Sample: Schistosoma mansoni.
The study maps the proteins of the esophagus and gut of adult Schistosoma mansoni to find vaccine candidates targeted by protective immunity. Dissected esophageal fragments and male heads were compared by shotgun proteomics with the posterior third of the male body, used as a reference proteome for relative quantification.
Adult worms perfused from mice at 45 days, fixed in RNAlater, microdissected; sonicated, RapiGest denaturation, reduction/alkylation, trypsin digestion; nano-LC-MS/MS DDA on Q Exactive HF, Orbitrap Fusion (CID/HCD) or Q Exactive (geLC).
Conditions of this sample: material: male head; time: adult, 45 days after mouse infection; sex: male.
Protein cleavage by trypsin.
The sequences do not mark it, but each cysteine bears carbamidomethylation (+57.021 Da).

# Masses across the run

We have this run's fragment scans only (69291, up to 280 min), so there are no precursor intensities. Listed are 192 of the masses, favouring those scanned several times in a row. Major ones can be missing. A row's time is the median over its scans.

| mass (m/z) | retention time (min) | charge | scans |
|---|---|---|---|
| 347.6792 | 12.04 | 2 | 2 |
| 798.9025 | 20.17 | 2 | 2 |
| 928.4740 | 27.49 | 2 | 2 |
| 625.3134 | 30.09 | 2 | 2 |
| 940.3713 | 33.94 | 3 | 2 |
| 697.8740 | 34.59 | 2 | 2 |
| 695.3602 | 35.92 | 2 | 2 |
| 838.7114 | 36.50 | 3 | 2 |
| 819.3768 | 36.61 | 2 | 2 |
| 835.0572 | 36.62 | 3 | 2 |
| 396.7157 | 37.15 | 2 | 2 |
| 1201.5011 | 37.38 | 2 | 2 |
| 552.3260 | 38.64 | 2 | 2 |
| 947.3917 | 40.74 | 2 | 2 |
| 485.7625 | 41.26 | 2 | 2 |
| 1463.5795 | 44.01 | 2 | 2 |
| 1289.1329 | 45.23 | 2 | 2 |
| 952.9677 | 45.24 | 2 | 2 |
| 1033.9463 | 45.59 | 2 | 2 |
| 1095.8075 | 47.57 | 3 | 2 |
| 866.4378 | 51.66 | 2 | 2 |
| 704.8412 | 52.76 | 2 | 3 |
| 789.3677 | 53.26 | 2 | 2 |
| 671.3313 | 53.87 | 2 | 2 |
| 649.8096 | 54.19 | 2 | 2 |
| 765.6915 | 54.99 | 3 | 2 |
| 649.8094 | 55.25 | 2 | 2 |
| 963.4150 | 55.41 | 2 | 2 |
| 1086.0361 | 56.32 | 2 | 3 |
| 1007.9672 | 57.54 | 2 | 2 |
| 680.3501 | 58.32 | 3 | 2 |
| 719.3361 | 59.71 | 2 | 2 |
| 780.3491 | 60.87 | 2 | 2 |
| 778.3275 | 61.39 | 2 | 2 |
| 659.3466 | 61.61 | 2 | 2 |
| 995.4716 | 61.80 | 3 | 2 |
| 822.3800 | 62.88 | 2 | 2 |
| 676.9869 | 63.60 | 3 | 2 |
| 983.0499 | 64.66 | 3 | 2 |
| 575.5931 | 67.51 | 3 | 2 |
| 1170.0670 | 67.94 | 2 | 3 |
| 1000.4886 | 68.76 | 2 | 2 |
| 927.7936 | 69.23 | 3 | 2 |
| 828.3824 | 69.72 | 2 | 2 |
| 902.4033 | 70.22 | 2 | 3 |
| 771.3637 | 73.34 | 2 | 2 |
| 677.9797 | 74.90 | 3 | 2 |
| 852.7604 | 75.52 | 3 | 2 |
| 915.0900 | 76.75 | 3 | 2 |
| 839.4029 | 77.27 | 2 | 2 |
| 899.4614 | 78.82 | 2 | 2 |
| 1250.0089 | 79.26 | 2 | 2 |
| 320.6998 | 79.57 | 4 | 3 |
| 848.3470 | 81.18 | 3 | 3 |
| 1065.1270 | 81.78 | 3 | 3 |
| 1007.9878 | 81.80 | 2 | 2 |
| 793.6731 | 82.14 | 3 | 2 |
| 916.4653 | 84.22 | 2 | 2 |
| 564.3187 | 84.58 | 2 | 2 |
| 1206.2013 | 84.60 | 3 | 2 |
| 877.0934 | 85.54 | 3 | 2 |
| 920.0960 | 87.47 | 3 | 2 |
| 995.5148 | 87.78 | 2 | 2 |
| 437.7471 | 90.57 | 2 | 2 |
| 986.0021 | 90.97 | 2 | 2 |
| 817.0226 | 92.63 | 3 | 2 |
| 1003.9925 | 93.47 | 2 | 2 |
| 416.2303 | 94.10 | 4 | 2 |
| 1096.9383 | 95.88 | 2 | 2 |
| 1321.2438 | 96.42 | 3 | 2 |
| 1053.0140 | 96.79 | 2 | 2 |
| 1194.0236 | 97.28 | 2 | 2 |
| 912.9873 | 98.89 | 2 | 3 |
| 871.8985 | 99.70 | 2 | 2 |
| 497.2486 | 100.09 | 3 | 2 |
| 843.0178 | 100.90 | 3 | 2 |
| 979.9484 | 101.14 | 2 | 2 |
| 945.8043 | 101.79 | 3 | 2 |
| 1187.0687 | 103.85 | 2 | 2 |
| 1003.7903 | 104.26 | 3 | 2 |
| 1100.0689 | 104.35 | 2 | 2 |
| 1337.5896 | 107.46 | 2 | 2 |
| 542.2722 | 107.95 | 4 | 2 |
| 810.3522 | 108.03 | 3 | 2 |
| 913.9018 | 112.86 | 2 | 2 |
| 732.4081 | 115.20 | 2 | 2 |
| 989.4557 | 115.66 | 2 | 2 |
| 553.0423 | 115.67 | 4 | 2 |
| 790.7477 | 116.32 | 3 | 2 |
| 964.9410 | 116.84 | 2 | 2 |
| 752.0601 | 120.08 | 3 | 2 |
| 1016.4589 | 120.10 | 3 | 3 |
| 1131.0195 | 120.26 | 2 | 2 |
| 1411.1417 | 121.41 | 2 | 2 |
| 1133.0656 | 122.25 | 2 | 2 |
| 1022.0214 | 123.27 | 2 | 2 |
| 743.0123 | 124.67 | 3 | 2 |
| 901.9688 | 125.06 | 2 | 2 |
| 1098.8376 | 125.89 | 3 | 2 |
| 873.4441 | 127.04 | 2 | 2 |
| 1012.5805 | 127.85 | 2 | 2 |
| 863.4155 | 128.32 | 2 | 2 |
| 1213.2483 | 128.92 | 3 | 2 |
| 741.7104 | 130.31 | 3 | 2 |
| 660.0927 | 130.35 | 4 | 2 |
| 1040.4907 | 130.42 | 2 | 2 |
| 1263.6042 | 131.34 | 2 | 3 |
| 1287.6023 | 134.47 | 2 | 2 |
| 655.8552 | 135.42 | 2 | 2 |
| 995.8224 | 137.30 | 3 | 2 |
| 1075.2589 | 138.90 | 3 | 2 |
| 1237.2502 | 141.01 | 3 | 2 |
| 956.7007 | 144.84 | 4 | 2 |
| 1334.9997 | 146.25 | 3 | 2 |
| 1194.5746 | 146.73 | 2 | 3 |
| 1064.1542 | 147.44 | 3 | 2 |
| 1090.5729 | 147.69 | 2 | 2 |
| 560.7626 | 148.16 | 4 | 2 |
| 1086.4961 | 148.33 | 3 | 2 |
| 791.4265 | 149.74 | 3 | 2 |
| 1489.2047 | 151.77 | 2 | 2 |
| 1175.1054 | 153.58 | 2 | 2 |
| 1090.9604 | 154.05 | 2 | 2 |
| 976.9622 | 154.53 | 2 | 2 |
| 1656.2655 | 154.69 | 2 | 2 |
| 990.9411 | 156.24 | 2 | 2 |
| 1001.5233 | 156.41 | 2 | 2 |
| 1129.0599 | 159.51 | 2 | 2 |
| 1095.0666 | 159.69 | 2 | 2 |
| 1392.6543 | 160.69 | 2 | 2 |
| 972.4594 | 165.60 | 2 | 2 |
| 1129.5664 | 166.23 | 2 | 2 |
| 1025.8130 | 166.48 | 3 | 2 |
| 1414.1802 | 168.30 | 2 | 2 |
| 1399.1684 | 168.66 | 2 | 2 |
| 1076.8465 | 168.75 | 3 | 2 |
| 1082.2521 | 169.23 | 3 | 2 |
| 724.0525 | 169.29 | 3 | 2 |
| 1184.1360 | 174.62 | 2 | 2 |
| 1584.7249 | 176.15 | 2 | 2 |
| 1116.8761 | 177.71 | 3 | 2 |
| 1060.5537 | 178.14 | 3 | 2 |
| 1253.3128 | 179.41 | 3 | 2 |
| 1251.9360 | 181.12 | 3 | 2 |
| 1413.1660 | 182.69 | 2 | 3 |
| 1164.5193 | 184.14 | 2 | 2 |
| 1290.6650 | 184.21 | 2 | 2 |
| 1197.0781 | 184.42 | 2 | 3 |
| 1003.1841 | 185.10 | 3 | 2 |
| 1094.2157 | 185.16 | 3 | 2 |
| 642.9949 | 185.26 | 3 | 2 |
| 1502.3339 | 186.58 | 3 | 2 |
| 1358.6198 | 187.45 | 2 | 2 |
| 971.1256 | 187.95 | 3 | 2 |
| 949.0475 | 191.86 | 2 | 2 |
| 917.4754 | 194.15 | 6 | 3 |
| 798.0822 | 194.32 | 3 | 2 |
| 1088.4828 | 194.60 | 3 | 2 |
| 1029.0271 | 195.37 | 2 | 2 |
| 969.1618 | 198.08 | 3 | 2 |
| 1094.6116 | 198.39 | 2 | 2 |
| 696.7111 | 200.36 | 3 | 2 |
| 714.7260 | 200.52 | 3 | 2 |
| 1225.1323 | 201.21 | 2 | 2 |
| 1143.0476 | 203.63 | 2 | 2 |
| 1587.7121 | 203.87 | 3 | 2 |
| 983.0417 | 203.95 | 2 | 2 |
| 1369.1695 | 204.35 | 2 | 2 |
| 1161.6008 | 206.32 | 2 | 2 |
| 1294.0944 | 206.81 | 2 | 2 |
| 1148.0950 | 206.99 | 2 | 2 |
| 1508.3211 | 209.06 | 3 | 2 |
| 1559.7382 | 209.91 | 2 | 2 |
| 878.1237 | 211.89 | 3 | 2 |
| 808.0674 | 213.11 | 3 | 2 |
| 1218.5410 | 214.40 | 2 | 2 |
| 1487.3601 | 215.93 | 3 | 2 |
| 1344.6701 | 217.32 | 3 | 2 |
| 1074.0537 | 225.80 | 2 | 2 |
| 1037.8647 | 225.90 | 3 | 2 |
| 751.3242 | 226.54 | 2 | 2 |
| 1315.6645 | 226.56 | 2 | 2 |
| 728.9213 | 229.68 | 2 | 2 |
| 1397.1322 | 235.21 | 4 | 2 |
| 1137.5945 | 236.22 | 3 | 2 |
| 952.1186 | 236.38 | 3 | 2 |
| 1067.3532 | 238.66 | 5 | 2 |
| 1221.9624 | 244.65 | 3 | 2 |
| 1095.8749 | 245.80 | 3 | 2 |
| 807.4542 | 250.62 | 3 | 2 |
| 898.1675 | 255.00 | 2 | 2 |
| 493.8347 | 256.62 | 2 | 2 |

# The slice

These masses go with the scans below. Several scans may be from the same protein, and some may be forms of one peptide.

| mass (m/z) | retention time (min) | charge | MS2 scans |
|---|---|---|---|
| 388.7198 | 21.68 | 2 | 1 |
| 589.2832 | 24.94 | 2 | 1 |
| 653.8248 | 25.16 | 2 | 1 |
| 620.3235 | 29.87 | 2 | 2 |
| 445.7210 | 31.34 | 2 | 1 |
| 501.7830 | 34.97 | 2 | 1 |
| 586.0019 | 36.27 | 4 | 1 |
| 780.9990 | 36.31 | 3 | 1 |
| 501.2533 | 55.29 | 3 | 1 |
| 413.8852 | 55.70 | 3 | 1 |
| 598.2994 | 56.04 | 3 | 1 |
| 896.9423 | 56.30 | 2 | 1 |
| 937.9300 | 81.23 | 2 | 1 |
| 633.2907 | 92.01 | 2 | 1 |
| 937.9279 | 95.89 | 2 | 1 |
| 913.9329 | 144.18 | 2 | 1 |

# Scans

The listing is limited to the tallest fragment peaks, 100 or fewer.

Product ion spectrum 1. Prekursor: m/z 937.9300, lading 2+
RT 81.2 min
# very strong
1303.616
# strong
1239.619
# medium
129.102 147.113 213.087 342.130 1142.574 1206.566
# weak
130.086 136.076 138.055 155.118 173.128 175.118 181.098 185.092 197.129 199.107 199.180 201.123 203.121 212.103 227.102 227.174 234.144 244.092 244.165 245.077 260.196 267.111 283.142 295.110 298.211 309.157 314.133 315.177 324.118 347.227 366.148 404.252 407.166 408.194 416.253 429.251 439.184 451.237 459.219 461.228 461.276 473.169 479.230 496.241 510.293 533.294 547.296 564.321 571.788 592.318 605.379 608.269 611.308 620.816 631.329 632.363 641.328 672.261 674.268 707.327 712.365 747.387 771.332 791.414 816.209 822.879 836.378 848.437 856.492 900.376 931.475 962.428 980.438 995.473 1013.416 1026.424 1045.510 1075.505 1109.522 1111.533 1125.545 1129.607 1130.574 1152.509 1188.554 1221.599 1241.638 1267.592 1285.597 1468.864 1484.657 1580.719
Peaks accounted for: y1 = 147.113, y2 = 260.196, y3 = 347.227, y4 = 404.252, y5 = 533.294, y6 = 632.363, y7 = 747.387, y8 = 848.437, y9 = 995.473, y10 = 1109.522, y11 = 1206.566, y12 = 1303.616, y15^2+ = 822.879, y1-18 = 129.102, y1-17 = 130.086, y9-64 = 931.475, y10-64 = 1045.510, y11-64 = 1142.574, y11-18 = 1188.554, y12-64 = 1239.619, y12-18 = 1285.597, a2 = 203.121, int(PPN) = 309.157, int(PDE-18) = 324.118, int(PDE) = 342.130, int(PDEP) = 439.184, int(MPDE) = 473.169, int(PPNM[Oxidation]TD) = 672.261
Peptide matches:
1. VMPDEPPNM[Oxidation]TDVEGSIK: 99%
Protein: Putative tropomodulin (G4VJX4)

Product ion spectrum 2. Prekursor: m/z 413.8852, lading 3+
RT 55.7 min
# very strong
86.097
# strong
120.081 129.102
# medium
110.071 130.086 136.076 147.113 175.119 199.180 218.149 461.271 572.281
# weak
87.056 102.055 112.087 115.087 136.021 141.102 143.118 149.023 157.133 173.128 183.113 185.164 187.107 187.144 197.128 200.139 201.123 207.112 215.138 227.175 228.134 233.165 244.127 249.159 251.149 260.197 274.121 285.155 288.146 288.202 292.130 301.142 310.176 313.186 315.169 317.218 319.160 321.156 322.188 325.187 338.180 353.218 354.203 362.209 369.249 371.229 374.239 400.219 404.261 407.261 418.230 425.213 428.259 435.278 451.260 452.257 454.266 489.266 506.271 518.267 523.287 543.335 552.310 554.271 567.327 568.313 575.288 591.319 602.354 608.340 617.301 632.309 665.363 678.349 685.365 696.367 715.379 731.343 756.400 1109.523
Peaks accounted for: y1 = 147.113, y2 = 218.149, y3 = 317.218, y4 = 374.239, y5 = 461.271, y6 = 608.340, y7 = 665.363, b3 = 371.229, b4 = 518.267, b5 = 575.288, b5^2+ = 288.146, b6 = 632.309, y1-18 = 129.102, y1-17 = 130.086, y2-18 = 200.139, y2-17 = 201.123, y6-17 = 591.319, b3-18 = 353.218, b3-17 = 354.203, b4-64 = 454.266, b7-64 = 715.379, int(GVA) = 228.134, int(SGV) = 244.127, int(GFS-18) = 274.121, int(GFS) = 292.130, int(SGVA) = 315.169, immonium L/I = 86.097, immonium E = 102.055, immonium F = 120.081
Peptide matches:
1. KLEM[Oxidation]GGFSGVAK: 99%
Protein: Putative tropomodulin (G4VJX4)

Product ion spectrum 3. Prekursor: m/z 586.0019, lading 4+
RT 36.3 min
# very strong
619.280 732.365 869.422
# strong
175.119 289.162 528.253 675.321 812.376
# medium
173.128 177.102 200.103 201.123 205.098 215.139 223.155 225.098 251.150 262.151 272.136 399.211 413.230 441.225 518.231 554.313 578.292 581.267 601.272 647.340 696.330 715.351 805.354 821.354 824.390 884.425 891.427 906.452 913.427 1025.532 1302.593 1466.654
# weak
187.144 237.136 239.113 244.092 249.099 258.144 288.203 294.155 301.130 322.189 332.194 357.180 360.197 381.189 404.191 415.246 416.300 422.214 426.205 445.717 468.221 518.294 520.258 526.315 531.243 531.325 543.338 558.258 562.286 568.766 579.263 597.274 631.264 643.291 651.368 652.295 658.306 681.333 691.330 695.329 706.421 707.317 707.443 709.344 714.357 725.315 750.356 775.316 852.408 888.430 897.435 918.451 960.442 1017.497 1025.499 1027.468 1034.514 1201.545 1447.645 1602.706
Peaks accounted for: y1 = 175.119, y4 = 528.253, y5 = 675.321, y6 = 812.376, y7 = 913.427, y8 = 1027.468, y10 = 1201.545, y10^2+ = 601.272, y11 = 1302.593, y13 = 1602.706, y2-18 = 272.136, y12-18 = 1447.645
Peptide matches:
1. SGTGFSDSHYTSSNTHFTHDR: 99%
Protein: Store-operated calcium entry-associated regulatory factor (A0A3Q0KQE7)

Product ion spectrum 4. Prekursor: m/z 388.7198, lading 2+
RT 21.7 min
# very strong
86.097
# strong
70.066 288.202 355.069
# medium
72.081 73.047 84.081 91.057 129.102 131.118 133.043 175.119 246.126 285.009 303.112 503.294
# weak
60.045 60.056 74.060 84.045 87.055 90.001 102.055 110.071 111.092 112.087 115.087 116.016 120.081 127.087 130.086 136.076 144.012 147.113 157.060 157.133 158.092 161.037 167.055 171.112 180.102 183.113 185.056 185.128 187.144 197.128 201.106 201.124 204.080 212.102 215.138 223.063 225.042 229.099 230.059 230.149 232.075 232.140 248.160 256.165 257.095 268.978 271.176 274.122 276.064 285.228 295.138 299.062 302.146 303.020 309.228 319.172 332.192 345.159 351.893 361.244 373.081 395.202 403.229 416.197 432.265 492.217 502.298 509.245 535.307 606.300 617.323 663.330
Peaks accounted for: y1 = 147.113, y2 = 248.160, y3 = 361.244, b2 = 274.122, b3 = 345.159, b4 = 416.197, y1-18 = 129.102, y1-17 = 130.086, y2-18 = 230.149, a2 = 246.126, int(AAL) = 256.165, int(CAA) = 303.112, immonium T = 74.060, immonium K-17 = 84.081, immonium L/I = 86.097, immonium C(cam) = 133.043
Peptide matches:
1. LCAALTK: 95%
Protein: Putative tropomodulin (G4VJX4)

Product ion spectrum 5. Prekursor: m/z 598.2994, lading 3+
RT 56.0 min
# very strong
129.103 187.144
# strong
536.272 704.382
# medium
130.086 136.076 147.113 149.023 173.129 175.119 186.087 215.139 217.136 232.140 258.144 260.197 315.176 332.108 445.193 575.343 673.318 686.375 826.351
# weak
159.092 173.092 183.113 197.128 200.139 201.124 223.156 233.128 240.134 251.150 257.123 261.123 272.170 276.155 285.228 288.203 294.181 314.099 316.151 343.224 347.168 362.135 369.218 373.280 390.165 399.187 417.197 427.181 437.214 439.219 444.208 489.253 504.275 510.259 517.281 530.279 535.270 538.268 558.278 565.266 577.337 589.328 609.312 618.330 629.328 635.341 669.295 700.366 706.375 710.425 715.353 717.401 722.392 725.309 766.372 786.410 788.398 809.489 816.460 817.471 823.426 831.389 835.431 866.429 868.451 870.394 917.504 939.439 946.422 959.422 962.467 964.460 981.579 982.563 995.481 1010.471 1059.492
Peaks accounted for: y1 = 147.113, y2 = 276.155, y3 = 439.219, y4 = 536.272, y5 = 635.341, y6 = 706.375, y8 = 964.460, b2 = 200.139, y1-18 = 129.103, y1-17 = 130.086, y2-18 = 258.144, b2-17 = 183.113, immonium Y = 136.076, immonium W = 159.092
Peptide matches:
1. AKAEKDWEEAVPYEK: 99%
Protein: Putative tropomodulin (G4VJX4)

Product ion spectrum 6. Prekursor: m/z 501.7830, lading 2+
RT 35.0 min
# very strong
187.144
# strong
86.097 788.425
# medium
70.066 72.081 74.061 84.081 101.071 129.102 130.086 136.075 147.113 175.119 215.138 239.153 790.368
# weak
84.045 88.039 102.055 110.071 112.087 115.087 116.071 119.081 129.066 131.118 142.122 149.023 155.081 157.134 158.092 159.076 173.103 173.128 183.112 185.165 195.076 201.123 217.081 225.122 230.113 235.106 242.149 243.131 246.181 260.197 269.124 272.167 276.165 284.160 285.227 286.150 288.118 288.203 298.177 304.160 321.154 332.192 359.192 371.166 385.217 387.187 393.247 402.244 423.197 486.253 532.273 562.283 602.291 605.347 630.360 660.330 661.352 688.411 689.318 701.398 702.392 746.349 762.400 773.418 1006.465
Peaks accounted for: y1 = 175.119, y3 = 402.244, y5 = 630.360, y6 = 701.398, y7 = 788.425, b2 = 215.138, y1-17 = 158.092, y2-17 = 286.150, y3-17 = 385.217, b3-18 = 284.160, a1 = 74.061, a2 = 187.144, int(SA) = 159.076, int(IS-28) = 173.128, int(IS-18) = 183.112, int(IS) = 201.123, int(SAE) = 288.118, int(SAEV) = 387.187, immonium V = 72.081, immonium E-18 = 84.045, immonium L/I = 86.097, immonium Q = 101.071, immonium E = 102.055, immonium R-17 = 112.087
Peptide matches:
1. TISAEVVQR: 99%
Protein: Putative tropomodulin (G4VJX4)

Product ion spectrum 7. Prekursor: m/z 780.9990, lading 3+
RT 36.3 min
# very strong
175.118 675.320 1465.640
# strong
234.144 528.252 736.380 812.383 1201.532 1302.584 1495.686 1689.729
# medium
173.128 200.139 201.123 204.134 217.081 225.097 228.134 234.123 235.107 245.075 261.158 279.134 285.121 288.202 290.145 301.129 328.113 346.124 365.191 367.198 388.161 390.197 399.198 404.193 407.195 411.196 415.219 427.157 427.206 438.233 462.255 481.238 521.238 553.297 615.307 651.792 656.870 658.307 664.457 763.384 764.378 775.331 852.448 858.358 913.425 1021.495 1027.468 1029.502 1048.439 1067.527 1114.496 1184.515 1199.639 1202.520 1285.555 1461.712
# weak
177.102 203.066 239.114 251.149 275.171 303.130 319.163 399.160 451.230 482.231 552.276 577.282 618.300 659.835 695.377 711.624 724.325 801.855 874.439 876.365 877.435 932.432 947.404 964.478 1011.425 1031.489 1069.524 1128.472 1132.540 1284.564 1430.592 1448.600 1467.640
Same neutral mass as scan 3, at another charge and at about the same time. Recurring here: scan 3's y1, y4, y5, y6, y7, y8, y10 and y11.
Peaks accounted for: y1 = 175.118, y2 = 290.145, y3 = 427.206, y4 = 528.252, y5 = 675.320, y6 = 812.383, y7 = 913.425, y8 = 1027.468, y9 = 1114.496, y10 = 1201.532, y11 = 1302.584, y11^2+ = 651.792, y12 = 1465.640, y13^2+ = 801.855, y14 = 1689.729, y18^2+ = 1048.439, b4 = 303.130, y10-17 = 1184.515, y11-18 = 1284.564, y11-17 = 1285.555, y12-17 = 1448.600, y12-18^2+ = 724.325, y17-17^2+ = 1011.425, b4-18 = 285.121, parent-17^3+ = 775.331, int(SD) = 203.066, int(SH) = 225.097, int(FS) = 235.107, int(TH) = 239.114, int(HY) = 301.129, int(SHY) = 388.161, int(SDSH) = 427.157
Peptide matches:
1. SGTGFSDSHYTSSNTHFTHDR: 99%
Protein: Store-operated calcium entry-associated regulatory factor (A0A3Q0KQE7)
Further peaks fit a co-eluting peptide: DETM[Oxidation]SQFKDEVSK, charge 2, m/z 780.35; its peaks: y2 = 234.144, b2 = 245.075, b3 = 346.124, y4 = 462.255, y5 = 577.282, y7 = 852.448, y9 = 1067.527

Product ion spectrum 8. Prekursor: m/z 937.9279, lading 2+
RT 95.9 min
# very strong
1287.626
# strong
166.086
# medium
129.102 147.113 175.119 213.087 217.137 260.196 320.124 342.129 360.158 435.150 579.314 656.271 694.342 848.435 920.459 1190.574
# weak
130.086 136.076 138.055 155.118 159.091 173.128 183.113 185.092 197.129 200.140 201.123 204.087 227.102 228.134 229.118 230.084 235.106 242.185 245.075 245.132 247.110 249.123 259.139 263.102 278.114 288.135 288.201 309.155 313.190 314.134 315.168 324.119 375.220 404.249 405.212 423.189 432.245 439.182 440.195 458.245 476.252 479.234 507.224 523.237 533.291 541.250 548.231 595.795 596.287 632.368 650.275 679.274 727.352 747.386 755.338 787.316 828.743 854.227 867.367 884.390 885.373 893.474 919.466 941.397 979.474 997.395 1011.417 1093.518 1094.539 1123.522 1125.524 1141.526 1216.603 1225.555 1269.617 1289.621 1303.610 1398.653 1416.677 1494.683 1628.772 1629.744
The same precursor as scan 1, but 15 min later. A modification may sit on another residue here, which would move the fragments between the two sites. Recurring here: scan 1's y1, y2, y4, y5, y6, y7 and y8.
Peaks accounted for: y1 = 147.113, y2 = 260.196, y4 = 404.249, y5 = 533.291, y6 = 632.368, y7 = 747.386, y8 = 848.435, y9 = 979.474, y10 = 1093.518, y11 = 1190.574, y11^2+ = 595.795, y12 = 1287.626, y13 = 1416.677, b2 = 247.110, y1-18 = 129.102, y1-17 = 130.086, y2-18 = 242.185, y12-18 = 1269.617, y13-18 = 1398.653, b2-64 = 183.113, int(PPN) = 309.155, int(PDE-18) = 324.119, int(PDE) = 342.129, int(PDEP) = 439.182, int(PPNM) = 440.195, int(PDEPPN) = 650.275, int(PPNMTD) = 656.271
Peptide matches:
1. VM[Oxidation]PDEPPNMTDVEGSIK: 99%
Protein: Putative tropomodulin (G4VJX4)

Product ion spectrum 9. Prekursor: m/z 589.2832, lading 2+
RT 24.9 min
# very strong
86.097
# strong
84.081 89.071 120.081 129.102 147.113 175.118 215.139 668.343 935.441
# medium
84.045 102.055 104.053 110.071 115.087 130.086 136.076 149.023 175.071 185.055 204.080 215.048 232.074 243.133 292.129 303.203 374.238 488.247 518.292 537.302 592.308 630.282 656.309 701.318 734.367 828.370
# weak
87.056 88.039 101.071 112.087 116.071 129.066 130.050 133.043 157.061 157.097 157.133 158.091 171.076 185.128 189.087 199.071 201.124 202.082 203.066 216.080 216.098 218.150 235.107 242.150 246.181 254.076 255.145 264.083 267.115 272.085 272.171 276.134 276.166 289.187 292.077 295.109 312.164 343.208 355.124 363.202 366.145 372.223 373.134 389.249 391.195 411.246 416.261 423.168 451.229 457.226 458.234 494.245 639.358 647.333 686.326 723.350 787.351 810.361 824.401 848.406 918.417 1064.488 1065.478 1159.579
Peaks accounted for: y1 = 175.118, y2 = 276.166, y3 = 389.249, y4 = 518.292, y5 = 647.333, y6 = 734.367, y7 = 848.406, y8 = 935.441, y9 = 1064.488, b2 = 243.133, y1-17 = 158.091, y3-17 = 372.223, y8-17 = 918.417, a2 = 215.139, immonium E-18 = 84.045, immonium L/I = 86.097, immonium N = 87.056, immonium E = 102.055, immonium R-17 = 112.087
Peptide matches:
1. LESNSEELTR: 90%
Protein: Putative tropomodulin (G4VJX4)

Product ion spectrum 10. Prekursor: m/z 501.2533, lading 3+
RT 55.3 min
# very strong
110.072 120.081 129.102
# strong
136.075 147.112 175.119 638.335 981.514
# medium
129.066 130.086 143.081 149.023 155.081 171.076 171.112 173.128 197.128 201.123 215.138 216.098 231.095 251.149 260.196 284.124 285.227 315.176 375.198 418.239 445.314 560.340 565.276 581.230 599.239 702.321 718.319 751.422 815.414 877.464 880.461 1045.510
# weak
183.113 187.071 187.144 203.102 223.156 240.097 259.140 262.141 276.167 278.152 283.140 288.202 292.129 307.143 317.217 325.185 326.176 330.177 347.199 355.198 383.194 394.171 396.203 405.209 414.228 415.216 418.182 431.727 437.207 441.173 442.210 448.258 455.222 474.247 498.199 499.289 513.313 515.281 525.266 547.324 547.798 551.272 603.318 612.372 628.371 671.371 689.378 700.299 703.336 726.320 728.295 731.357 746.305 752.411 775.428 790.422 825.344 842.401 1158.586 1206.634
Peaks accounted for: y1 = 175.119, y2 = 276.167, y3 = 347.199, y4 = 418.239, y5 = 565.276, y5^2+ = 283.140, y7 = 815.414, y9 = 1045.510, y10 = 1158.586, b2 = 216.098, y2-17 = 259.140, y3-17 = 330.177, y6-64 = 638.335, y7-64 = 751.422, y8-64 = 880.461, y9-64 = 981.514, immonium H = 110.072
Peptide matches:
1. NTQLTELHM[Oxidation]AATR: 99%
Protein: Putative tropomodulin (G4VJX4)

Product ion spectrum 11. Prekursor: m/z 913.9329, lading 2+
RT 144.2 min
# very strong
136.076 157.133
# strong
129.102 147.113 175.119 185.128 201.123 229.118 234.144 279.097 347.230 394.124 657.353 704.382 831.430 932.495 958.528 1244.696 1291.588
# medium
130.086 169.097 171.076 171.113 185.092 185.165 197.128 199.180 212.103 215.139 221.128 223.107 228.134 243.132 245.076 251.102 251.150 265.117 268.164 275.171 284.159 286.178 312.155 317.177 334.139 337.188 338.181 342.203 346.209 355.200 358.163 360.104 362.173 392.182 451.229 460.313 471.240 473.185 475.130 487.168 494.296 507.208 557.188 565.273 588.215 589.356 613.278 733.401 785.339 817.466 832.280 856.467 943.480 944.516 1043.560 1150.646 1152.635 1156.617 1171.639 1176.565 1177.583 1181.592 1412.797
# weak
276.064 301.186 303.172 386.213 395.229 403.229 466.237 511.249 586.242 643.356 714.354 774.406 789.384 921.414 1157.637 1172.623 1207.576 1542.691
Peaks accounted for: y1 = 147.113, y2 = 234.144, y3 = 347.230, y4 = 460.313, y5 = 589.356, y6 = 704.382, y7 = 817.466, y8 = 932.495, y10 = 1176.565, y11 = 1291.588, b2 = 185.128, b3 = 286.178, y1-18 = 129.102, y1-17 = 130.086, b3-18 = 268.164, b4-18 = 355.200, a2 = 157.133, int(EDI) = 358.163, int(DDE) = 360.104, int(YDD) = 394.124, int(DEDI) = 473.185, int(DDED) = 475.130, immonium Y = 136.076
Peptide matches:
1. ALTSYDDEDIDELLSK: 99%
Protein: Putative tropomodulin (G4VJX4)

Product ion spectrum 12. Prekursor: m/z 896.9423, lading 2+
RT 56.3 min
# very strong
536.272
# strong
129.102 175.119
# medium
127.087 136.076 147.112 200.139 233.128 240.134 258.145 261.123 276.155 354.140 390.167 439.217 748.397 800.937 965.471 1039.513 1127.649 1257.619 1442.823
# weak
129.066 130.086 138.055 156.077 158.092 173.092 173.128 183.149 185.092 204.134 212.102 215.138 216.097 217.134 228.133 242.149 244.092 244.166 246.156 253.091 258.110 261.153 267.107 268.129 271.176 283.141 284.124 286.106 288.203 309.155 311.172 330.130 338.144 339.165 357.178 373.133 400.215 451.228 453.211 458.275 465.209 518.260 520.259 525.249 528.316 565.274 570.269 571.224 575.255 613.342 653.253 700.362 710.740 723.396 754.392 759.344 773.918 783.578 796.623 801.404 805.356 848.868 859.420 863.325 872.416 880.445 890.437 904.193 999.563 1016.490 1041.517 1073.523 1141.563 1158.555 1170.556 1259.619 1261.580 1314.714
The same neutral mass as scan 5, in a different charge state and at about the same time. The peaks in common include that scan's b2, y1, y2, y3 and y4.
Peaks accounted for: y1 = 147.112, y2 = 276.155, y3 = 439.217, y4 = 536.272, b2 = 200.139, b3 = 271.176, b4 = 400.215, b5 = 528.316, b10 = 1158.555, b11 = 1257.619, y1-18 = 129.102, y1-17 = 130.086, y2-18 = 258.145, y4-18 = 518.260, int(EEA) = 330.130, int(PYE) = 390.167, immonium Y = 136.076
Peptide matches:
1. AKAEKDWEEAVPYEK: 99%
Protein: Putative tropomodulin (G4VJX4)

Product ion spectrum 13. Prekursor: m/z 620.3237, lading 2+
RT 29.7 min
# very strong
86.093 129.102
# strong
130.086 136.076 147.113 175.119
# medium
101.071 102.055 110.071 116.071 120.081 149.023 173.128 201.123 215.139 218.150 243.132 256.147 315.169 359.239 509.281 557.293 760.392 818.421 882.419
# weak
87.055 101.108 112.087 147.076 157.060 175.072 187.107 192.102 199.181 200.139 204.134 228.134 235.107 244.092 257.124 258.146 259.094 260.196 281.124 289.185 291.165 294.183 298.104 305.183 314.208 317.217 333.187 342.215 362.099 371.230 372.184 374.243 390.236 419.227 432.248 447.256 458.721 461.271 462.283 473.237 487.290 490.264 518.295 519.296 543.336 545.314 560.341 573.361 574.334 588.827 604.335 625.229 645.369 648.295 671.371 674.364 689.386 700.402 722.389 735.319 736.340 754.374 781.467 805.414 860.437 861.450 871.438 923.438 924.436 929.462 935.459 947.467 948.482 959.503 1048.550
The same neutral mass as scan 2, at another charge, but 26 min earlier. The peaks in common include that scan's b3, y1, y2, y3, y4 and y5.
Peaks accounted for: y1 = 147.113, y2 = 218.150, y3 = 317.217, y4 = 374.243, y5 = 461.271, y7^2+ = 333.187, y8 = 722.389, b3 = 371.230, b9 = 923.438, y1-18 = 129.102, y1-17 = 130.086, y2-18 = 200.139, y2-17 = 201.123, a1 = 101.108, immonium E = 102.055, immonium F = 120.081
Peptide matches:
1. KLEM[Oxidation]GGFSGVAK: 98%
Protein: Putative tropomodulin (G4VJX4)

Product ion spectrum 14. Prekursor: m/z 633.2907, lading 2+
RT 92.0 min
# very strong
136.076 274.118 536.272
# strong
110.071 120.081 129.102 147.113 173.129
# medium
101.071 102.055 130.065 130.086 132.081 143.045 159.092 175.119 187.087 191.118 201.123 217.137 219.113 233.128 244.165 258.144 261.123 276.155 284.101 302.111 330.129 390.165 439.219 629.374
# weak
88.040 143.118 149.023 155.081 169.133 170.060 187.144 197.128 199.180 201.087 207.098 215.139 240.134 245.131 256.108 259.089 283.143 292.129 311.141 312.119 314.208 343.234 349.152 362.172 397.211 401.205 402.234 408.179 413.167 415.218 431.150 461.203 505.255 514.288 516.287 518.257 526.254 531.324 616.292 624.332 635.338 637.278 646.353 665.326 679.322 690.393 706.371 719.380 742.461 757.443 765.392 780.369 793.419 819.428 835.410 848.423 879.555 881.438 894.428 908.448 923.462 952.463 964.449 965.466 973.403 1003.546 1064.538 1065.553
Compared with scan 12, this peptide measures about 527.30 Da lighter. The peaks in common include that scan's y1, y2, y3 and y4.
Peaks accounted for: y1 = 147.113, y2 = 276.155, y3 = 439.219, y4 = 536.272, y5 = 635.338, y6 = 706.371, y7 = 835.410, y8 = 964.449, b2 = 302.111, b3 = 431.150, y1-18 = 129.102, y1-17 = 130.086, y2-18 = 258.144, y4-18 = 518.257, b2-18 = 284.101, a1 = 88.040, a2 = 274.118, int(EEA-18) = 312.119, int(EEA) = 330.129, int(PYE) = 390.165, immonium E = 102.055, immonium Y = 136.076, immonium W = 159.092
Peptide matches:
1. DWEEAVPYEK: 99%
Protein: Putative tropomodulin (G4VJX4)

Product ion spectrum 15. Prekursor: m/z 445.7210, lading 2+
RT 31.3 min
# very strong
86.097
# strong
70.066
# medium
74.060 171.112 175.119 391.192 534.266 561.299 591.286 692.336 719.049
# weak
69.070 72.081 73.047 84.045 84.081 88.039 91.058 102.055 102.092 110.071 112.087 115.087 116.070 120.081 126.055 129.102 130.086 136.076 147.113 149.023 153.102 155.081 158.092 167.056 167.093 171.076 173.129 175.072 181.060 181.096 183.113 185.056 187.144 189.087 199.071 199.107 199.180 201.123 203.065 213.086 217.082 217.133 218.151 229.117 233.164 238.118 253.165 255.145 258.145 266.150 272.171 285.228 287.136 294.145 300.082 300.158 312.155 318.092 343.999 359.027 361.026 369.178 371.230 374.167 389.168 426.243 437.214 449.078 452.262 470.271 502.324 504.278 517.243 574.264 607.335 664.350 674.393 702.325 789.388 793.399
Peaks accounted for: y1 = 175.119, y3 = 437.214, y4 = 534.266, y5 = 591.286, y6 = 692.336, y7 = 789.388, b2 = 199.107, b3 = 300.158, y1-17 = 158.092, y4-17 = 517.243, y5-17 = 574.264, b2-18 = 181.096, a1 = 74.060, a2 = 171.112, immonium P = 70.066, immonium D = 88.039, immonium R-17 = 112.087, immonium F = 120.081
Peptide matches:
1. TPTGPFDR: 99%
Protein: Putative tropomodulin (G4VJX4)

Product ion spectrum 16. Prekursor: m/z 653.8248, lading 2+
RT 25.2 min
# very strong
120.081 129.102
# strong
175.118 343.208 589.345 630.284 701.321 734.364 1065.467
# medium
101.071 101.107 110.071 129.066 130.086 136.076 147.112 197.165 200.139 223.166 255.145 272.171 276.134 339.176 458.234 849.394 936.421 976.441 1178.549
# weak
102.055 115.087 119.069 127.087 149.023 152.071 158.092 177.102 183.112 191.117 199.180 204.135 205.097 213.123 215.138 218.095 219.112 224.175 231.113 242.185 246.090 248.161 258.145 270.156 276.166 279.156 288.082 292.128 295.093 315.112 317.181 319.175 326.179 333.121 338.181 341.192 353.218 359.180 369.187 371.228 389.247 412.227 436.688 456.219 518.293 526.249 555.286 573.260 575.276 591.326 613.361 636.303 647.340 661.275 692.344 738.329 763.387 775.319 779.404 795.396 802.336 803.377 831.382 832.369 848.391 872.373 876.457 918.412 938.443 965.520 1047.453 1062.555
Relative to scan 9, this peptide measures about 129.08 Da heavier. Shared peaks include that scan's y1, y2, y3, y4, y5 and y6.
Peaks accounted for: y1 = 175.118, y2 = 276.166, y3 = 389.247, y4 = 518.293, y5 = 647.340, y6 = 734.364, y7 = 849.394, y8 = 936.421, y9 = 1065.467, y10 = 1178.549, b2 = 242.185, b3 = 371.228, b8 = 918.412, y1-17 = 158.092, y7-18 = 831.382, y7-17 = 832.369, y9-18 = 1047.453, b2-18 = 224.175, b3-18 = 353.218, a1 = 101.107, immonium E = 102.055
Peptide matches:
1. KLESN[Deamidated]SEELTR: 99%
Protein: Putative tropomodulin (G4VJX4)

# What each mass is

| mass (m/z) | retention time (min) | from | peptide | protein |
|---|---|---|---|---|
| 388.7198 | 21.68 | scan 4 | LCAALTK | Putative tropomodulin (G4VJX4) |
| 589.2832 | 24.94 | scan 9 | LESNSEELTR | Putative tropomodulin (G4VJX4) |
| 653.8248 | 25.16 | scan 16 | KLESN[Deamidated]SEELTR | Putative tropomodulin (G4VJX4) |
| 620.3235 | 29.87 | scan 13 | KLEM[Oxidation]GGFSGVAK | Putative tropomodulin (G4VJX4) |
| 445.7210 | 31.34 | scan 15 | TPTGPFDR | Putative tropomodulin (G4VJX4) |
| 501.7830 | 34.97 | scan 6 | TISAEVVQR | Putative tropomodulin (G4VJX4) |
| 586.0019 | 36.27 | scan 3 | SGTGFSDSHYTSSNTHFTHDR | Store-operated calcium entry-associated regulatory factor (A0A3Q0KQE7) |
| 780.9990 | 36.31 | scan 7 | SGTGFSDSHYTSSNTHFTHDR | Store-operated calcium entry-associated regulatory factor (A0A3Q0KQE7) |
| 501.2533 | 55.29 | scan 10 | NTQLTELHM[Oxidation]AATR | Putative tropomodulin (G4VJX4) |
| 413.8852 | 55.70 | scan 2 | KLEM[Oxidation]GGFSGVAK | Putative tropomodulin (G4VJX4) |
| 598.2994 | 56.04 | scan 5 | AKAEKDWEEAVPYEK | Putative tropomodulin (G4VJX4) |
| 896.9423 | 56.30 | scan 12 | AKAEKDWEEAVPYEK | Putative tropomodulin (G4VJX4) |
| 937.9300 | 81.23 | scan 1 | VMPDEPPNM[Oxidation]TDVEGSIK | Putative tropomodulin (G4VJX4) |
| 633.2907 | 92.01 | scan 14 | DWEEAVPYEK | Putative tropomodulin (G4VJX4) |
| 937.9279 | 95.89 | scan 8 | VM[Oxidation]PDEPPNMTDVEGSIK | Putative tropomodulin (G4VJX4) |
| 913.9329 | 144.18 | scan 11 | ALTSYDDEDIDELLSK | Putative tropomodulin (G4VJX4) |

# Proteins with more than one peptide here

- Scans 1, 2, 4, 5, 6, 8, 9, 10, 11, 12, 13, 14, 15 and 16: 11 peptides of Putative tropomodulin (G4VJX4). These scans cover residues 10-25, 58-65, 76-90, 162-173, 179-206 and 214-242 of its 357 residues.